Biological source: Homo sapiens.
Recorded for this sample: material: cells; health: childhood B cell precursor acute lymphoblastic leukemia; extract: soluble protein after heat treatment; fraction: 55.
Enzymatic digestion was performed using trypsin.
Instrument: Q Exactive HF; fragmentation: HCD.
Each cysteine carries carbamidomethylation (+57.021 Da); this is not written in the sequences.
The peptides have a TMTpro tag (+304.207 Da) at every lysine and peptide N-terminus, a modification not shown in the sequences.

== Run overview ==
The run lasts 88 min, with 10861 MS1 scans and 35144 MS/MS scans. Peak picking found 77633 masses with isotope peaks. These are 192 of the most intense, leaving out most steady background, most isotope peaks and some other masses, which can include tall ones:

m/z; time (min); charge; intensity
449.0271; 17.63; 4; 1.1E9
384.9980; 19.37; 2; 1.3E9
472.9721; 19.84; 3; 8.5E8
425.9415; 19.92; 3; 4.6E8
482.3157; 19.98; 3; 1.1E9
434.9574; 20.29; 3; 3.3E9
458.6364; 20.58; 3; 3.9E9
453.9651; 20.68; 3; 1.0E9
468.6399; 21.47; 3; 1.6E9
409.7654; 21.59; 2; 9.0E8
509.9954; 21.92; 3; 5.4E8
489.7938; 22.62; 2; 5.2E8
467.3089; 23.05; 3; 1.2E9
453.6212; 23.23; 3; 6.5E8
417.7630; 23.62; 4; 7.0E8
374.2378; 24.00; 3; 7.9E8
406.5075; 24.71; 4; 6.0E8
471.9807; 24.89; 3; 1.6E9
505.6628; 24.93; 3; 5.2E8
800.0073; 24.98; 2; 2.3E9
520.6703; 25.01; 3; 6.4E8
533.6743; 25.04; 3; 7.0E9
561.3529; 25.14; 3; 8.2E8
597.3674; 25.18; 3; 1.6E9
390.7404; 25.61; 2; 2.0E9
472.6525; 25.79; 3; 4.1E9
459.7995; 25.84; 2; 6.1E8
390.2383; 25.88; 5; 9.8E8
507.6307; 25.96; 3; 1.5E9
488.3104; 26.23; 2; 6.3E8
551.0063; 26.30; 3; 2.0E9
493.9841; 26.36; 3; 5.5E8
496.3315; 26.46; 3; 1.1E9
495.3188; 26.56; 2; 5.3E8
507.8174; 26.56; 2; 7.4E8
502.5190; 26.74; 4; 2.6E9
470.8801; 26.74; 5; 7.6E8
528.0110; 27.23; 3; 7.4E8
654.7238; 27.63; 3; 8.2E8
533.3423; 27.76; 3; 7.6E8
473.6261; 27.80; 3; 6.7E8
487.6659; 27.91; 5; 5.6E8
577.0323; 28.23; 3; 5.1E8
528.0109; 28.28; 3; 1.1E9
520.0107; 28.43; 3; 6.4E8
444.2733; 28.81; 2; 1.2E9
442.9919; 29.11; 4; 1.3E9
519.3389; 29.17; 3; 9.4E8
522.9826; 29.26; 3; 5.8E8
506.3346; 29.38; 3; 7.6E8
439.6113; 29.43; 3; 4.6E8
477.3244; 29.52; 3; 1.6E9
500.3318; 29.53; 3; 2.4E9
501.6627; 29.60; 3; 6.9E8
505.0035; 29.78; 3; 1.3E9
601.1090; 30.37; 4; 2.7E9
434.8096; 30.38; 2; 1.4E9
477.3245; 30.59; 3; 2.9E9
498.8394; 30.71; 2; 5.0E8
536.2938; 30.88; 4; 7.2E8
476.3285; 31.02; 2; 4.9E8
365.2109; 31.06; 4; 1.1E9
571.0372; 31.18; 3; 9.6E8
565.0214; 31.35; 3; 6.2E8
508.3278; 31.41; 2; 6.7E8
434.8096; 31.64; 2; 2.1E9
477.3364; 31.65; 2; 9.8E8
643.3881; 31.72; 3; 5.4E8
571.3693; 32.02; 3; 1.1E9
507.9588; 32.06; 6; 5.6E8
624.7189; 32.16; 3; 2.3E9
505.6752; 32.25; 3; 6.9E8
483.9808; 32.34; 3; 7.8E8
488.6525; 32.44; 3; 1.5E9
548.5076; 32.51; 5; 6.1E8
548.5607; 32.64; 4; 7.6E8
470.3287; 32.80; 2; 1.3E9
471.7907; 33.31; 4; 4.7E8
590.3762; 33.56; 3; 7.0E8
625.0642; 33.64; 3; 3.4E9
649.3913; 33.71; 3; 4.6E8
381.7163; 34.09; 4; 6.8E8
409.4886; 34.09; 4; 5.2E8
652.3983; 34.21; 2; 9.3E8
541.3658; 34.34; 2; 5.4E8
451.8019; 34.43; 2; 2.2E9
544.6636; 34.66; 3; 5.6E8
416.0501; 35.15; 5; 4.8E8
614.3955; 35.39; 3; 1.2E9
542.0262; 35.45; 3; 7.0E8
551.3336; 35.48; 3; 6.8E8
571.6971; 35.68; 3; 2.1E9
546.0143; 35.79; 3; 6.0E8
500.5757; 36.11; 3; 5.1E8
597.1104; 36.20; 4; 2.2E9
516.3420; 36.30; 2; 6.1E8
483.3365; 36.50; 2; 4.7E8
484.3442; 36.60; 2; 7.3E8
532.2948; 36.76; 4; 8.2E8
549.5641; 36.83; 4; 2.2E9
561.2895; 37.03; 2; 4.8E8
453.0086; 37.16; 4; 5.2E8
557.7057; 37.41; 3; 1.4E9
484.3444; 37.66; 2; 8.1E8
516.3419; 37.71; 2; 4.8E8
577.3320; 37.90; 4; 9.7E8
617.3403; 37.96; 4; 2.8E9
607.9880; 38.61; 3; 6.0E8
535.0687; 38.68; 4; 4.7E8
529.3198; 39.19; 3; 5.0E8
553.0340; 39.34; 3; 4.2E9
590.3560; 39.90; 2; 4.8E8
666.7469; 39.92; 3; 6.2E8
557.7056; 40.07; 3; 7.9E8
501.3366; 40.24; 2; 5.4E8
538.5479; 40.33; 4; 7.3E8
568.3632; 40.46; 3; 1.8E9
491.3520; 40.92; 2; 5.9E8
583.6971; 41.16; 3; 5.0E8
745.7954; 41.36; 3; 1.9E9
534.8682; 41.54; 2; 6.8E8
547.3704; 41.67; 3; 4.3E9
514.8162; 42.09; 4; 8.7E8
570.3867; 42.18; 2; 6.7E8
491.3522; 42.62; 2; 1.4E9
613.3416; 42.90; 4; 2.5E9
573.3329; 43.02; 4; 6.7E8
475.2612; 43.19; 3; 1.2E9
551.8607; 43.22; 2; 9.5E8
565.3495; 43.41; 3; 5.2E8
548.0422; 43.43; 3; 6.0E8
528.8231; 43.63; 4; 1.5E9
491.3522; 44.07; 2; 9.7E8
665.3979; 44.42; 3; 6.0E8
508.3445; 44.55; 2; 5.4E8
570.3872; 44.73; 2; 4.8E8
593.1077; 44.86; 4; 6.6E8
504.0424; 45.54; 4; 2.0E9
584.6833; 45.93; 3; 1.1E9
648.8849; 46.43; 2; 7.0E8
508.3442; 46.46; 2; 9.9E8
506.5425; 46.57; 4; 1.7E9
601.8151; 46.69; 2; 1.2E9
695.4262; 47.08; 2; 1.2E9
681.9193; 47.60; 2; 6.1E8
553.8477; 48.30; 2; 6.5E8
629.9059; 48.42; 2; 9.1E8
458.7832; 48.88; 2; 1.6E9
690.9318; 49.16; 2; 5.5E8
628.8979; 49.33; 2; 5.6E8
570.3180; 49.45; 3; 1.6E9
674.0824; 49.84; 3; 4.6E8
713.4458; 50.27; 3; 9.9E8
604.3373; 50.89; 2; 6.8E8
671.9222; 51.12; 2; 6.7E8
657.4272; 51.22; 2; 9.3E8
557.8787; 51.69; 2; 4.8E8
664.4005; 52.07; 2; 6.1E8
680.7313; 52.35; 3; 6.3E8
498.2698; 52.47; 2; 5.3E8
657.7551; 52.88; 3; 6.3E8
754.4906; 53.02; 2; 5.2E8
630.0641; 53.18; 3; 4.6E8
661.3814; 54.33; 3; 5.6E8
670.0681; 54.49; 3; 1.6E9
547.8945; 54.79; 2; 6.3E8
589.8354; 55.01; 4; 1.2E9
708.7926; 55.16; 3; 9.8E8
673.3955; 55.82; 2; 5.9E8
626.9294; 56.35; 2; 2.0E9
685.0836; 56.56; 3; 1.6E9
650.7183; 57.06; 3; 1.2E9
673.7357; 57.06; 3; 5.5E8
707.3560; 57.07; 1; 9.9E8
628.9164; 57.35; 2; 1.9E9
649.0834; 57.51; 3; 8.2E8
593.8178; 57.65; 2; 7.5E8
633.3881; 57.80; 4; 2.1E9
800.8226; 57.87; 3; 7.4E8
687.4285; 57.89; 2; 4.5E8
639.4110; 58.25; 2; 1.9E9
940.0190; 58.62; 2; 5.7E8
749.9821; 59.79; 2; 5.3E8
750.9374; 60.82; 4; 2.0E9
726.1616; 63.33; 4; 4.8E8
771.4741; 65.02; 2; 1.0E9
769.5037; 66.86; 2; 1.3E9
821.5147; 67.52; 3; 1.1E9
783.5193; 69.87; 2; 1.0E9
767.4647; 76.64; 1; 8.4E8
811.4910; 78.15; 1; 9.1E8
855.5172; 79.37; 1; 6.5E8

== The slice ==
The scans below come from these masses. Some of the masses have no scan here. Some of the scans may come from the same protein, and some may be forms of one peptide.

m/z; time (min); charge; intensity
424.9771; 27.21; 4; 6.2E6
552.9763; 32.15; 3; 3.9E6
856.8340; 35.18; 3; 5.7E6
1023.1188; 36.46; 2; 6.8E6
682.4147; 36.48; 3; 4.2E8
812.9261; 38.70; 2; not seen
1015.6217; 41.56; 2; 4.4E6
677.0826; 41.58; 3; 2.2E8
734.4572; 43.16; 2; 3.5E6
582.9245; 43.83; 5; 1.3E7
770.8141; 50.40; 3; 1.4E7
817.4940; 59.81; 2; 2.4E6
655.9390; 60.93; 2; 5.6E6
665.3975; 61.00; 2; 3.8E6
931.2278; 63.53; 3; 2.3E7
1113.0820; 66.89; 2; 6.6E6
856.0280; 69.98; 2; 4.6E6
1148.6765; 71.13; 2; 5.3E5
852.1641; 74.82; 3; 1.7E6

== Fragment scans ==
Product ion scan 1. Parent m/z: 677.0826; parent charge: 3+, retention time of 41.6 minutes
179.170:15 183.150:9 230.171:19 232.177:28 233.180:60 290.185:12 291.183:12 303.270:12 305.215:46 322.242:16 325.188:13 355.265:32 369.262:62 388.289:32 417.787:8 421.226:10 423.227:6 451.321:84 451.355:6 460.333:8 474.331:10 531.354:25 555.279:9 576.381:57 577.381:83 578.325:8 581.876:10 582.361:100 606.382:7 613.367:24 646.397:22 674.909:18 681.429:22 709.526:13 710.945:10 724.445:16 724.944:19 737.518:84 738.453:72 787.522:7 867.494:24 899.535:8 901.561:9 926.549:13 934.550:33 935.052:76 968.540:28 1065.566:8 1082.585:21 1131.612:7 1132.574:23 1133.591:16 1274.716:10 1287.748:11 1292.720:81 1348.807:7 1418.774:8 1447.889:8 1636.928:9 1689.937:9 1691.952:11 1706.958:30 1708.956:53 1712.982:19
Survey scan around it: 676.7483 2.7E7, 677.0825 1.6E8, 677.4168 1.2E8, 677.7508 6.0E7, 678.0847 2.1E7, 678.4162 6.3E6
Fragment annotation: 305.215 is cleaved tag, 325.188 is int(PLN), 369.262 is b(1)++, 417.787 is b(2)++, 451.321 is y(1)+, 474.331 is b(3)++, 531.354 is b(4)++, 555.279 is int(PLNTE), 581.876 is b(5)++, 582.361 is y(2)+, 646.397 is b(6)++, 674.909 is b(7)++, 681.429 is y(3)+, 709.526 is a(1)+, 724.445 is b(8)++, 724.944 is b(8)++ isotope, 737.518 is b(1)+, 738.453 is y(4)+, 867.494 is y(5)+, 968.540 is y(6)+, 1065.566 is y(7)-NH3+, 1082.585 is y(7)+, 1274.716 is y(9)-H2O+, 1292.720 is y(9)+, 1348.807 is b(7)+, 1447.889 is b(8)+
Likeliest peptide: KPLNTEGVMK, 99%

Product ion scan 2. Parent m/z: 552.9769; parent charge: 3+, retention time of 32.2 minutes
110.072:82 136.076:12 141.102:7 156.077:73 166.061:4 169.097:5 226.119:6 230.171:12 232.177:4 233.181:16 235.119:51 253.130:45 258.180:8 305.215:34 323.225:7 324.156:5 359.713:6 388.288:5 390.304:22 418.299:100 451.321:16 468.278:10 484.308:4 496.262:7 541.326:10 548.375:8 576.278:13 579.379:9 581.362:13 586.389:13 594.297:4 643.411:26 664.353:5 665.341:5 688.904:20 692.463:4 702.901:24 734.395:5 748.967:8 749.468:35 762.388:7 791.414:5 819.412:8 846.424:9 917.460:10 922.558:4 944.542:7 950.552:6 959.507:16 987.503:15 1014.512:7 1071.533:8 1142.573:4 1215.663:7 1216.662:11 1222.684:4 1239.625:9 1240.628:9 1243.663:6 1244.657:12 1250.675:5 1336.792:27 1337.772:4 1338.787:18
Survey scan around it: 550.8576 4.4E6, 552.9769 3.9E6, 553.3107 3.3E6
Fragment annotation: 110.072 is imm H, 141.102 is int(PA-CO), 156.077 is y(1)+, 169.097 is int(PA), 226.119 is int(PAG), 235.119 is y(2)-H2O+, 253.130 is y(2)+, 305.215 is cleaved tag, 324.156 is int(PPE), 390.304 is a(1)+, 418.299 is b(1)+, 541.326 is b(8)++, 576.278 is y(5)+, 586.389 is b(3)+, 643.411 is b(4)+, 702.901 is b(11)++, 846.424 is y(7)+, 917.460 is y(8)+, 1014.512 is y(9)+, 1071.533 is y(10)+, 1142.573 is y(11)+, 1239.625 is y(12)+, 1240.628 is y(12)+ isotope
Likeliest peptide: LPAGPANRPPEPH, 99%

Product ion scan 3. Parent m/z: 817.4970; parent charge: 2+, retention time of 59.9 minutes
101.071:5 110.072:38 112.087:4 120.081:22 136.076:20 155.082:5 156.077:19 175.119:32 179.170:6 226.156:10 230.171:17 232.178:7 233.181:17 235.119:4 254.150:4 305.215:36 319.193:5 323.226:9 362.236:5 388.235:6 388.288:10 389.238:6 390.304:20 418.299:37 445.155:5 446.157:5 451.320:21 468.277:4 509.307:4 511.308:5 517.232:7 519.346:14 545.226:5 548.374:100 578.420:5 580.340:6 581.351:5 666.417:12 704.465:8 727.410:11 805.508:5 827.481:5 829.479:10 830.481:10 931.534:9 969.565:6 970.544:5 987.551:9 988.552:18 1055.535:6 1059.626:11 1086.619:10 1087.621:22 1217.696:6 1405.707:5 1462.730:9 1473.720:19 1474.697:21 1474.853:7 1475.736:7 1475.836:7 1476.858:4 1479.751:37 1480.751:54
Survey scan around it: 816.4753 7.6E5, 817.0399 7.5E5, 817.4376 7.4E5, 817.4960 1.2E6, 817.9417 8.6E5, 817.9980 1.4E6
Fragment annotation: 120.081 is imm F, 136.076 is imm Y, 254.150 is int(GVP), 305.215 is cleaved tag, 390.304 is a(1)+, 418.299 is b(1)+, 451.320 is y(1)+, 519.346 is b(2)+, 548.374 is y(2)+, 666.417 is b(3)+, 704.465 is y(4)+, 805.508 is y(5)+, 829.479 is b(4)+, 830.481 is b(4)+ isotope, 987.551 is b(6)+, 1086.619 is b(7)+
Likeliest peptide: ITFYTGVPK, 99%

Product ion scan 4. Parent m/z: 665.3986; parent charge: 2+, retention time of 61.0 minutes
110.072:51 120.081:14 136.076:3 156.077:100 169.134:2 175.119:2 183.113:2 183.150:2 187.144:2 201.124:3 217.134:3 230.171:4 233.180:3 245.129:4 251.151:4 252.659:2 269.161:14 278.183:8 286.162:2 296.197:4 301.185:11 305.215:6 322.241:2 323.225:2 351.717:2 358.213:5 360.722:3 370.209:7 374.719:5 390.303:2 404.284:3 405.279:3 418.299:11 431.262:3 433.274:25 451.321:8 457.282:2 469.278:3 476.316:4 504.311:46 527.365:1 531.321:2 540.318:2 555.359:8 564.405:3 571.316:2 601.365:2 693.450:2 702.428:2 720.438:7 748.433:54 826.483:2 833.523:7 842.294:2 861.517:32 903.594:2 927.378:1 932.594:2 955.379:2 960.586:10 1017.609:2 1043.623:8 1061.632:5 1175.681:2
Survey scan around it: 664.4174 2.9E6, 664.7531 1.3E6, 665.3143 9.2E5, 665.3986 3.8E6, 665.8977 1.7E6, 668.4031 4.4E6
Fragment annotation: 110.072 is imm H, 120.081 is imm F, 156.077 is y(1)+, 183.113 is int(VT-H2O), 201.124 is int(VT), 217.134 is int(PF-CO), 245.129 is int(PF), 251.151 is y(2)-H2O+, 269.161 is y(2)+, 305.215 is cleaved tag, 358.213 is int(PFL), 370.209 is y(3)+, 405.279 is a(1)+, 433.274 is b(1)+, 457.282 is int(PFLV), 469.278 is y(4)+, 476.316 is a(2)+, 504.311 is b(2)+, 601.365 is b(3)+, 720.438 is a(4)+, 748.433 is b(4)+, 826.483 is y(7)+, 833.523 is a(5)+, 861.517 is b(5)+, 932.594 is a(6)+, 960.586 is b(6)+, 1043.623 is b(7)-H2O+, 1061.632 is b(7)+
Likeliest peptide: QAPFLVTLH, 99%

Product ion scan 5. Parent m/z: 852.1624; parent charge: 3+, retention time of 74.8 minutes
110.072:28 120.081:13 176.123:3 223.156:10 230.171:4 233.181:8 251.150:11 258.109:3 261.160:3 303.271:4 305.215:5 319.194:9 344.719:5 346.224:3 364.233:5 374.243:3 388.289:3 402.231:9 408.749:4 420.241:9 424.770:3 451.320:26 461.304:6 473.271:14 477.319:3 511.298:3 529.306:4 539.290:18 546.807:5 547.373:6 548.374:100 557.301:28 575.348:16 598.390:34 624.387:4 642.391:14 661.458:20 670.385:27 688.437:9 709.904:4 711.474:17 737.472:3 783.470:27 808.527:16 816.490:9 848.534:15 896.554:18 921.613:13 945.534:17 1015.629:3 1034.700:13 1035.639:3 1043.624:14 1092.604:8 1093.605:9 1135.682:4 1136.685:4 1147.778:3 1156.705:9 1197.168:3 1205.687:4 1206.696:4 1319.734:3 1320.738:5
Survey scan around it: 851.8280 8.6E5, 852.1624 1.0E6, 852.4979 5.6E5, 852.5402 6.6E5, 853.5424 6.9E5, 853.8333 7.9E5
Fragment annotation: 110.072 is imm H, 120.081 is imm F, 305.215 is cleaved tag, 424.770 is y(4)++, 451.320 is y(1)+, 461.304 is b(2)+, 575.348 is b(3)+, 598.390 is y(2)+, 688.437 is b(4)+, 711.474 is y(3)+, 816.490 is b(5)+, 848.534 is y(4)+, 945.534 is b(6)+, 1092.604 is b(7)+, 1093.605 is b(7)+ isotope, 1135.682 is y(7)+, 1136.685 is y(7)+ isotope, 1205.687 is b(8)+, 1206.696 is b(8)+ isotope, 1319.734 is b(9)+, 1320.738 is b(9)+ isotope
Likeliest peptide: GVNLQEFLNVTSVHLFK selected as M+1, 99%

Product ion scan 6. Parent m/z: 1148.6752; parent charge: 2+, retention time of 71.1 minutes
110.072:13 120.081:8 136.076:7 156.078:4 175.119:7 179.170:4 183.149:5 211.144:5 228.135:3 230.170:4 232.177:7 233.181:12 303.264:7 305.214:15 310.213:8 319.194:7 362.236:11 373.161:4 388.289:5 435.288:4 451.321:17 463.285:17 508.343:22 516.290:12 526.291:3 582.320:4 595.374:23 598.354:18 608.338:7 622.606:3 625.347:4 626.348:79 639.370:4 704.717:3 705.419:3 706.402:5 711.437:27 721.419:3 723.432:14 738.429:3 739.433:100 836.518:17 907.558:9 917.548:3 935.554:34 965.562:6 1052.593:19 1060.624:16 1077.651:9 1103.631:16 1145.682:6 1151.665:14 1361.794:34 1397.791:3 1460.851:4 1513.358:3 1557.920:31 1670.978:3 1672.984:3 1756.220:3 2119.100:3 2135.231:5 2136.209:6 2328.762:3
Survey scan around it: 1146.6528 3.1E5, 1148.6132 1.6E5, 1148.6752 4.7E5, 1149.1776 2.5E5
Fragment annotation: 136.076 is imm Y, 183.149 is int(IP-CO), 211.144 is int(IP), 305.214 is cleaved tag, 310.213 is int(IPV), 362.236 is b(1)+, 435.288 is a(2)+, 451.321 is y(1)+, 463.285 is b(2)+, 508.343 is y(2)+, 526.291 is int(PIVSE), 595.374 is y(3)+, 598.354 is a(3)+, 608.338 is b(3)-H2O+, 626.348 is b(3)+, 639.370 is int(PIVSEL), 705.419 is y(4)-H2O+, 706.402 is y(4)-NH3+, 711.437 is a(4)+, 721.419 is b(4)-H2O+, 723.432 is y(4)+, 739.433 is b(4)+, 836.518 is y(5)+, 907.558 is a(6)+, 935.554 is b(6)+, 965.562 is y(6)+, 1052.593 is y(7)+, 1145.682 is b(8)+, 1151.665 is y(8)+, 1361.794 is y(10)+, 1557.920 is y(12)+
Likeliest peptide: GTYIPVPIVSELQSGK, 99%

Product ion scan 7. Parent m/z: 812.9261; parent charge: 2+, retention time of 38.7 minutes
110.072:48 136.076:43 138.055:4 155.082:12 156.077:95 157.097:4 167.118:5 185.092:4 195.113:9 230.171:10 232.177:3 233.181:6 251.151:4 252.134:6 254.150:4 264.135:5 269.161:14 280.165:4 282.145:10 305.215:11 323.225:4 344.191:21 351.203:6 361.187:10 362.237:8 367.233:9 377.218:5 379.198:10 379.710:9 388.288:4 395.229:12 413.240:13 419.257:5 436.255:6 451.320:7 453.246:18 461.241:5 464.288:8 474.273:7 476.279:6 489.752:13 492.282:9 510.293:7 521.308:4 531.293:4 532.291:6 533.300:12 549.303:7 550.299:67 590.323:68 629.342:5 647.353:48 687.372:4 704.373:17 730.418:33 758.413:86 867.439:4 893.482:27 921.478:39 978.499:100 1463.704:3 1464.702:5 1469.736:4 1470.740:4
Fragment annotation: 110.072 is imm H, 136.076 is imm Y, 155.082 is int(GP), 156.077 is y(1)+, 157.097 is int(PS-CO), 167.118 is int(PP-CO), 185.092 is int(PS), 195.113 is int(PP), 251.151 is y(2)-H2O+, 252.134 is int(GPP), 264.135 is int(PPS-H2O), 269.161 is y(2)+, 282.145 is int(PPS), 305.215 is cleaved tag, 362.237 is b(1)+, 379.198 is int(PPPS), 395.229 is int(PPSL), 419.257 is b(2)+, 453.246 is y(4)+, 476.279 is b(3)+, 492.282 is int(PPPSL), 532.291 is y(5)-H2O+, 533.300 is b(4)+, 550.299 is y(5)+, 590.323 is b(5)+, 629.342 is y(6)-H2O+, 647.353 is y(6)+, 687.372 is b(6)+, 704.373 is y(7)+, 730.418 is a(7)+, 758.413 is b(7)+, 867.439 is y(8)+, 893.482 is a(8)+, 921.478 is b(8)+, 978.499 is b(9)+
Likeliest peptide: GGGGGPAYGPPPSLH, 99%

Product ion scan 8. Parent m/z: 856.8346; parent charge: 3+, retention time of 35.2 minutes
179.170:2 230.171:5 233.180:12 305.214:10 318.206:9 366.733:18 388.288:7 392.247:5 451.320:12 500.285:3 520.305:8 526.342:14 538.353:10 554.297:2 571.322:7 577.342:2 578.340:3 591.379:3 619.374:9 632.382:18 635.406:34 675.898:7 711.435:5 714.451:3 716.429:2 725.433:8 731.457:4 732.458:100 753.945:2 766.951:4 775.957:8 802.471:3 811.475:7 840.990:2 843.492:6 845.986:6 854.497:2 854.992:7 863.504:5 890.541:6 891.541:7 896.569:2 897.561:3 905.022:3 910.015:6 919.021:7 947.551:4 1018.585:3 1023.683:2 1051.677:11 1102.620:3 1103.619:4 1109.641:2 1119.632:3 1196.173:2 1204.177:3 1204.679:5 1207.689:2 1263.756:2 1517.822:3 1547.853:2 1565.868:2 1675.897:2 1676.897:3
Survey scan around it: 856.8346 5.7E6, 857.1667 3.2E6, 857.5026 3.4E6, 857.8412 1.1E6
Fragment annotation: 305.214 is cleaved tag, 318.206 is y(3)++, 366.733 is y(4)++, 392.247 is b(1)+, 451.320 is y(1)+, 520.305 is b(2)+, 526.342 is b(4)++, 538.353 is y(2)+, 591.379 is a(3)+, 619.374 is b(3)+, 632.382 is b(6)++, 635.406 is y(3)+, 675.898 is b(7)++, 714.451 is y(4)-H2O+, 716.429 is b(8)-H2O++, 725.433 is b(8)++, 732.458 is y(4)+, 766.951 is b(9)-H2O++, 775.957 is b(9)++, 802.471 is b(10)-H2O++, 811.475 is b(10)++, 843.492 is y(5)-NH3+, 845.986 is b(11)-H2O++, 854.992 is b(11)++, 910.015 is b(12)-H2O++, 919.021 is b(12)++, 947.551 is y(6)+, 1018.585 is y(7)+, 1023.683 is a(4)+, 1051.677 is b(4)+, 1119.632 is y(8)+, 1263.756 is b(6)+, 1517.822 is y(12)+
Likeliest peptide: SQVKPDSVTASQPPSK, 99%

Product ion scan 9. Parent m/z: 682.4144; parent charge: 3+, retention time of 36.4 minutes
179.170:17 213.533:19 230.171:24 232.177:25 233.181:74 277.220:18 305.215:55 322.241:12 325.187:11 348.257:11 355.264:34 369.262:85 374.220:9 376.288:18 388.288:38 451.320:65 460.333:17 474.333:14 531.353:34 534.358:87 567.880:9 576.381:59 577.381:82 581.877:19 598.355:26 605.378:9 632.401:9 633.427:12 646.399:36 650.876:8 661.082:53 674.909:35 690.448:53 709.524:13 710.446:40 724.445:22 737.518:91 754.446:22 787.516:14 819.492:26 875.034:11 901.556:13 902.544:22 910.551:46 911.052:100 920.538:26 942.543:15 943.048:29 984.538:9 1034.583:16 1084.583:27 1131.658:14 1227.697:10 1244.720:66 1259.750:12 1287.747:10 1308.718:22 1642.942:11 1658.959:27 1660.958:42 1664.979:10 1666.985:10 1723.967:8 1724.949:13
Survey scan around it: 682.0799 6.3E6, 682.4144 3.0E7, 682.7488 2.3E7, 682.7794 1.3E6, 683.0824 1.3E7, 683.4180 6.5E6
Relative to scan 1, this peptide measures about 16.00 Da heavier. Recurring here: that scan's b(1)++, b(3)++, b(4)++, b(5)++, b(6)++, b(7)++, b(8)++ and y(1)+. Moved by the same mass: that scan's y(2)+ to 598.355, y(4)+ to 754.446, y(6)+ to 984.538, y(9)+ to 1308.718.
Fragment annotation: 305.215 is cleaved tag, 325.187 is int(PLN), 369.262 is b(1)++, 451.320 is y(1)+, 474.333 is b(3)++, 531.353 is b(4)++, 534.358 is y(2)-CH4SO+, 581.877 is b(5)++, 598.355 is y(2)+, 633.427 is y(3)-CH4SO+, 646.399 is b(6)++, 661.082 is prec-CH4SO+++, 674.909 is b(7)++, 690.448 is y(4)-CH4SO+, 709.524 is a(1)+, 724.445 is b(8)++, 737.518 is b(1)+, 754.446 is y(4)+, 819.492 is y(5)-CH4SO+, 920.538 is y(6)-CH4SO+, 984.538 is y(6)+, 1034.583 is y(7)-CH4SO+, 1244.720 is y(9)-CH4SO+, 1308.718 is y(9)+
Likeliest peptide: KPLNTEGVM(ox)K, 99%

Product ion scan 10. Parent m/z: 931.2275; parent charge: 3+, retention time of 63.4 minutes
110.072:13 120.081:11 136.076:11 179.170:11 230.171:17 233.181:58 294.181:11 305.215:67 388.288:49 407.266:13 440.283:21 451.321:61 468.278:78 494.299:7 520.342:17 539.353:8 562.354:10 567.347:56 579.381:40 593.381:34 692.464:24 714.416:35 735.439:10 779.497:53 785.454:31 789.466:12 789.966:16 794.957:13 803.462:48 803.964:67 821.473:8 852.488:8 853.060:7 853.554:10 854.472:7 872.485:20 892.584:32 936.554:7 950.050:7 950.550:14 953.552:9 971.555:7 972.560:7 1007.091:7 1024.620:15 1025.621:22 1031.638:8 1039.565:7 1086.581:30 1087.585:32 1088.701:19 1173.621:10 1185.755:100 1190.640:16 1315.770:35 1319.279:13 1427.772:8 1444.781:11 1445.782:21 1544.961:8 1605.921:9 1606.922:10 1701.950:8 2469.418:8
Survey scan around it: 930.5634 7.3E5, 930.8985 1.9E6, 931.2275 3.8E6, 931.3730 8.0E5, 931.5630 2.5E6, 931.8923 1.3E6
Fragment annotation: 120.081 is imm F, 136.076 is imm Y, 294.181 is int(PPV), 305.215 is cleaved tag, 407.266 is int(PPVI), 440.283 is a(1)+, 451.321 is y(1)+, 468.278 is b(1)+, 494.299 is int(PPVIS), 520.342 is int(SK), 539.353 is a(2)+, 562.354 is y(2)-NH3+, 567.347 is b(2)+, 579.381 is y(2)+, 593.381 is y(8)++, 692.464 is y(3)+, 714.416 is b(3)+, 779.497 is y(4)+, 785.454 is b(4)+, 803.462 is b(9)++, 803.964 is b(9)++ isotope, 854.472 is b(5)-H2O+, 872.485 is b(5)+, 892.584 is y(5)+, 950.050 is b(12)++, 950.550 is b(12)++ isotope, 953.552 is b(6)-H2O+, 971.555 is b(6)+, 972.560 is b(6)+ isotope, 1086.581 is b(7)+, 1087.585 is b(7)+ isotope, 1088.701 is y(7)+, 1173.621 is b(8)+, 1185.755 is y(8)+, 1605.921 is b(9)+, 1606.922 is b(9)+ isotope
Likeliest peptide: YVFASVDSKPPVISLQK selected as M+1, 99%

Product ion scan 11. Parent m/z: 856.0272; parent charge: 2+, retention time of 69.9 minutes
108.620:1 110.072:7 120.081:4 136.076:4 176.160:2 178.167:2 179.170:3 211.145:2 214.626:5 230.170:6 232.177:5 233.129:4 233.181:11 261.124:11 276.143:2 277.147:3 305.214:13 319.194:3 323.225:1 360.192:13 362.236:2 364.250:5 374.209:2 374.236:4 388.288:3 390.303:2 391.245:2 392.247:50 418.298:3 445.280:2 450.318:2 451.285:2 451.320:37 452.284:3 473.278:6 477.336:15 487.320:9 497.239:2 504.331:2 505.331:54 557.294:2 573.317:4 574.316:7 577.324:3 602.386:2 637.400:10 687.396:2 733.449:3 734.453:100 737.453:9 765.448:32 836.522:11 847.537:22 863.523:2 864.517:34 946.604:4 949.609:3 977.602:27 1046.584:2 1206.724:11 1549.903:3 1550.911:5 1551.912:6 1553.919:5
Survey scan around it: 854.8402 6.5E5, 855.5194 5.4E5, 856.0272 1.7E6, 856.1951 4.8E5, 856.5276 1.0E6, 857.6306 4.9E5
Fragment annotation: 136.076 is imm Y, 211.145 is int(LP), 233.129 is int(PY-CO), 261.124 is int(PY), 305.214 is cleaved tag, 360.192 is int(PYV), 364.250 is a(1)+, 374.209 is int(LPY), 392.247 is b(1)+, 451.320 is y(1)+, 473.278 is int(LPYV), 477.336 is a(2)+, 487.320 is b(2)-H2O+, 505.331 is b(2)+, 602.386 is b(3)+, 637.400 is y(2)+, 734.453 is y(3)+, 737.453 is a(4)+, 765.448 is b(4)+, 836.522 is a(5)+, 847.537 is y(4)+, 864.517 is b(5)+, 946.604 is y(5)+, 949.609 is a(6)+, 977.602 is b(6)+, 1206.724 is y(7)+
Likeliest peptide: SLPYVLPWK, 99%

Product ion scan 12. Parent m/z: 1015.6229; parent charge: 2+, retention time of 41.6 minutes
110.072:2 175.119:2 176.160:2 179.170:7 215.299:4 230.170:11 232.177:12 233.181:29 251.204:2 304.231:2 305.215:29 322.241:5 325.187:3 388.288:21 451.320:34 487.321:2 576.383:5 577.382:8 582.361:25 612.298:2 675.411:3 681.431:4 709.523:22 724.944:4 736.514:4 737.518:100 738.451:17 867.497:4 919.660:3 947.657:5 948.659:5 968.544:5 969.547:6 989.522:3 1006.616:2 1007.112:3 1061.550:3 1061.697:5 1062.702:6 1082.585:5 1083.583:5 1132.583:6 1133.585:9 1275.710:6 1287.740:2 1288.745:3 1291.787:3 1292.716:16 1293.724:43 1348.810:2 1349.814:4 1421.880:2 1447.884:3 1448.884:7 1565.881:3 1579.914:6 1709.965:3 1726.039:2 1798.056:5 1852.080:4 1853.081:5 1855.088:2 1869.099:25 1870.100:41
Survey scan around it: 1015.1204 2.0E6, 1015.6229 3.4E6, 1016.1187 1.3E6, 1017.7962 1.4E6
Fragment annotation: 305.215 is cleaved tag, 325.187 is int(PLN), 451.320 is y(1)+, 582.361 is y(2)+, 612.298 is int(PLNTEG), 681.431 is y(3)+, 709.523 is a(1)+, 737.518 is b(1)+, 738.451 is y(4)+, 867.497 is y(5)+, 919.660 is a(3)+, 947.657 is b(3)+, 948.659 is b(3)+ isotope, 968.544 is y(6)+, 969.547 is y(6)+ isotope, 1006.616 is prec-NH3++, 1007.112 is prec-NH3++ isotope, 1061.697 is b(4)+, 1062.702 is b(4)+ isotope, 1082.585 is y(7)+, 1083.583 is y(7)+ isotope, 1291.787 is b(6)+, 1292.716 is y(9)+, 1293.724 is y(9)+ isotope, 1348.810 is b(7)+, 1349.814 is b(7)+ isotope, 1447.884 is b(8)+, 1448.884 is b(8)+ isotope
Likeliest peptide: KPLNTEGVMK selected as M+1, 99%

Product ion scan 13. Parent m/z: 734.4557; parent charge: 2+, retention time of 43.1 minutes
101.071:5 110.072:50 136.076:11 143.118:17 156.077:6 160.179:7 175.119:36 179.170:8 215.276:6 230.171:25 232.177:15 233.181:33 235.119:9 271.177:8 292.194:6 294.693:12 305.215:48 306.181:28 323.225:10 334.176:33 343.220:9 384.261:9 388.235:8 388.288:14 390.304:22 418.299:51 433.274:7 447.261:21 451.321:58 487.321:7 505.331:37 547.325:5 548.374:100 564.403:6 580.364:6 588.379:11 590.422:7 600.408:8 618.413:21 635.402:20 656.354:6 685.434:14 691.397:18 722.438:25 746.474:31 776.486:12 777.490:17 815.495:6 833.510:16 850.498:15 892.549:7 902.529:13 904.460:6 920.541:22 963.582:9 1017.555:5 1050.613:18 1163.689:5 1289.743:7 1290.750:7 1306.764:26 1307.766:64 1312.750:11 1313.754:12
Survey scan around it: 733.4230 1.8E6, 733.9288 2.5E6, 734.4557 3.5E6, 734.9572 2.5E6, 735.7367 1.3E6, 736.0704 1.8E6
Fragment annotation: 101.071 is imm Q, 305.215 is cleaved tag, 390.304 is a(1)+, 418.299 is b(1)+, 451.321 is y(1)+, 487.321 is b(2)-H2O+, 505.331 is b(2)+, 548.374 is y(2)+, 590.422 is a(3)+, 600.408 is b(3)-H2O+, 618.413 is b(3)+, 635.402 is y(3)+, 722.438 is y(4)+, 746.474 is b(4)+, 815.495 is b(5)-H2O+, 833.510 is b(5)+, 850.498 is y(5)+, 892.549 is a(6)+, 902.529 is b(6)-H2O+, 920.541 is b(6)+, 963.582 is y(6)+, 1050.613 is y(7)+
Likeliest peptide: LSIQSSPK, 99%

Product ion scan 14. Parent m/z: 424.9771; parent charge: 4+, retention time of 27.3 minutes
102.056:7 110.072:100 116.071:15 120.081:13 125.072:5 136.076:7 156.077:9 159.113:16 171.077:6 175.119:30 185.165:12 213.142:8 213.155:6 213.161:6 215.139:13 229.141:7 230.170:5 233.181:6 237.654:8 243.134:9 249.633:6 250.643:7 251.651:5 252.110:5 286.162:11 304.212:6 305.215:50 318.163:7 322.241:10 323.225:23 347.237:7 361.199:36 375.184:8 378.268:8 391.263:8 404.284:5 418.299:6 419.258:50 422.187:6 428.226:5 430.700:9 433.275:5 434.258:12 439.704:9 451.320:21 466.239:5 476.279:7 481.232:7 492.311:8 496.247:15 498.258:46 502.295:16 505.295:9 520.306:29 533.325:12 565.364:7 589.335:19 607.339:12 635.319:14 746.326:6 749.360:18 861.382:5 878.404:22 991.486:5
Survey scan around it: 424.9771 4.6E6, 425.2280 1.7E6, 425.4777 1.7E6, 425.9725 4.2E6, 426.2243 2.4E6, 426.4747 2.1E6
Fragment annotation: 102.056 is imm E, 110.072 is imm H, 175.119 is y(1)+, 185.165 is int(VL-CO), 213.161 is int(VL), 215.139 is int(LE-CO), 243.134 is int(LE), 249.633 is y(3)++, 252.110 is int(NH), 305.215 is cleaved tag, 318.163 is y(4)++, 361.199 is y(2)+, 375.184 is y(5)++, 391.263 is a(1)+, 419.258 is b(1)+, 430.700 is y(6)-H2O++, 439.704 is y(6)++, 481.232 is y(3)-NH3+, 492.311 is a(2)+, 496.247 is y(7)++, 498.258 is y(3)+, 502.295 is b(2)-H2O+, 520.306 is b(2)+, 607.339 is b(3)+, 635.319 is y(4)+, 749.360 is y(5)+, 861.382 is y(6)-NH3+, 878.404 is y(6)+, 991.486 is y(7)+
Likeliest peptide: NTSVLENHHWR, 99%

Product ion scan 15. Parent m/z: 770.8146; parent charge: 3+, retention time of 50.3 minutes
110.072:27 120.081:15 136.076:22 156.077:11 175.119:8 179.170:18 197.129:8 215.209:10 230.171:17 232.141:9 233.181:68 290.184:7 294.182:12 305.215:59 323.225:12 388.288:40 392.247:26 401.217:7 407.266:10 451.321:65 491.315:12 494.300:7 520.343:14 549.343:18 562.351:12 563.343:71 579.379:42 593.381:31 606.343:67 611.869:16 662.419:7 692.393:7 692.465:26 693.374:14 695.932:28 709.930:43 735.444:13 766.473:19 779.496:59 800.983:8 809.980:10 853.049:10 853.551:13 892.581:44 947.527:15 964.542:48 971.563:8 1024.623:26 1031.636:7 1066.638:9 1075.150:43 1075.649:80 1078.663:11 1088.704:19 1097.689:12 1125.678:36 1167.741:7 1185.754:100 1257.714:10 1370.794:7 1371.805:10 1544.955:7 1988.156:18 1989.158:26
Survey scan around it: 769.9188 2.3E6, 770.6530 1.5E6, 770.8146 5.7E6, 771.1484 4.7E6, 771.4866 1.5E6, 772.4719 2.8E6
Fragment annotation: 197.129 is int(PV), 294.182 is int(PPV), 305.215 is cleaved tag, 392.247 is b(1)+, 407.266 is int(PPVI), 451.321 is y(1)+, 491.315 is b(2)+, 494.300 is int(PPVIS), 520.343 is int(SK), 562.351 is y(2)-NH3+, 563.343 is b(5)++, 579.379 is y(2)+, 593.381 is y(8)++, 606.343 is b(3)+, 611.869 is b(6)++, 692.465 is y(3)+, 693.374 is b(4)+, 709.930 is b(8)++, 766.473 is b(9)++, 779.496 is y(4)+, 800.983 is b(10)-H2O++, 809.980 is b(10)++, 853.049 is y(10)++, 853.551 is y(10)++ isotope, 892.581 is y(5)+, 1088.704 is y(7)+, 1097.689 is a(5)+, 1125.678 is b(5)+, 1167.741 is y(8)-H2O+, 1185.754 is y(8)+
Likeliest peptide: SVDSKPPVISLQK, 99%

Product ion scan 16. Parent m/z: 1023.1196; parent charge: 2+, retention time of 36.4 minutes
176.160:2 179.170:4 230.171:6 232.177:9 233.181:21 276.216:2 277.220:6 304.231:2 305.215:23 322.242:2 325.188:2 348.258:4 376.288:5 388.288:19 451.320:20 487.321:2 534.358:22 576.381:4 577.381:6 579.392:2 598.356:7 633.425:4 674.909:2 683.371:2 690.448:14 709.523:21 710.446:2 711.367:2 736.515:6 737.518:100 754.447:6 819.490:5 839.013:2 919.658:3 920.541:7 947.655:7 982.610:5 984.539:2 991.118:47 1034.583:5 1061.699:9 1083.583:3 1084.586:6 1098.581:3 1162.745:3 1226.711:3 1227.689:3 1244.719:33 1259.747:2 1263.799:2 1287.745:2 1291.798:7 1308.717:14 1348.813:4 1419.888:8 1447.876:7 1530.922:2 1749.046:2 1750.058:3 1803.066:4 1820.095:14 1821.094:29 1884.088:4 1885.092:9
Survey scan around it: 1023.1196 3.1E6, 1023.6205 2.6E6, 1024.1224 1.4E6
Same neutral mass as scan 9, at another charge and at about the same time. Recurring here: that scan's b(1)+, b(7)++, y(1)+, y(2)+, y(4)+, y(6)+ and y(9)+.
Fragment annotation: 305.215 is cleaved tag, 325.188 is int(PLN), 451.320 is y(1)+, 534.358 is y(2)-CH4SO+, 598.356 is y(2)+, 633.425 is y(3)-CH4SO+, 674.909 is b(7)++, 690.448 is y(4)-CH4SO+, 709.523 is a(1)+, 737.518 is b(1)+, 754.447 is y(4)+, 819.490 is y(5)-CH4SO+, 919.658 is a(3)+, 920.541 is y(6)-CH4SO+, 947.655 is b(3)+, 984.539 is y(6)+, 991.118 is prec-CH4SO++, 1034.583 is y(7)-CH4SO+, 1061.699 is b(4)+, 1098.581 is y(7)+, 1162.745 is b(5)+, 1244.719 is y(9)-CH4SO+, 1263.799 is a(6)+, 1291.798 is b(6)+, 1308.717 is y(9)+, 1348.813 is b(7)+, 1419.888 is a(8)+, 1447.876 is b(8)+, 1530.922 is b(9)-CH4SO+
Likeliest peptide: KPLNTEGVM(ox)K, 99%

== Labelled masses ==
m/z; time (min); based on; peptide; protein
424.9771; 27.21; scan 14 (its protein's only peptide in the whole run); NTSVLENHHWR; PDE7A (rests on one peptide)
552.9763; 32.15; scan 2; LPAGPANRPPEPH; SPEN
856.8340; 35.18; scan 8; SQVKPDSVTASQPPSK; SPEN
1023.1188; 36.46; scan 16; KPLNTEGVM(ox)K; F13A1
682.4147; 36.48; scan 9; KPLNTEGVM(ox)K; F13A1
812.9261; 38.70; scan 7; GGGGGPAYGPPPSLH; SPEN
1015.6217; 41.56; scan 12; KPLNTEGVMK selected as M+1; F13A1
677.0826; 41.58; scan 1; KPLNTEGVMK; F13A1
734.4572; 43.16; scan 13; LSIQSSPK; F13A1
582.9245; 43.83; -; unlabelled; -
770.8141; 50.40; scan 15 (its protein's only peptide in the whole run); SVDSKPPVISLQK; ARHGEF18 (rests on one peptide)
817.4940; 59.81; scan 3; ITFYTGVPK; F13A1
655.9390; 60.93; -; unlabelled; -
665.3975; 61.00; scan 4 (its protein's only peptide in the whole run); QAPFLVTLH; RPS6KA4 (rests on one peptide)
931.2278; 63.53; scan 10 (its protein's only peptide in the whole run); YVFASVDSKPPVISLQK selected as M+1; ARHGEF18 (rests on one peptide)
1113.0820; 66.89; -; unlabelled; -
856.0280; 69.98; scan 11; SLPYVLPWK; GTSF1
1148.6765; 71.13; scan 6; GTYIPVPIVSELQSGK; F13A1
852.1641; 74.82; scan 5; GVNLQEFLNVTSVHLFK selected as M+1; F13A1

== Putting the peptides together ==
- Scans 1, 3, 5, 6, 9, 12, 13 and 16: 5 peptides of Coagulation factor XIII A chain (F13A1, P00488). These scans cover residues 39-55, 115-130, 145-152, 505-514 and 558-566 of its 732 residues.
- Scans 2, 7 and 8: 3 peptides of Msx2-interacting protein (SPEN, Q96T58). These scans cover residues 109-123, 2854-2869 and 3404-3416 of its 3664 residues.
- Scans 10 and 15: 2 peptides of Rho guanine nucleotide exchange factor 18 (ARHGEF18, Q6ZSZ5). These scans cover residues 722-738 of its 1361 residues.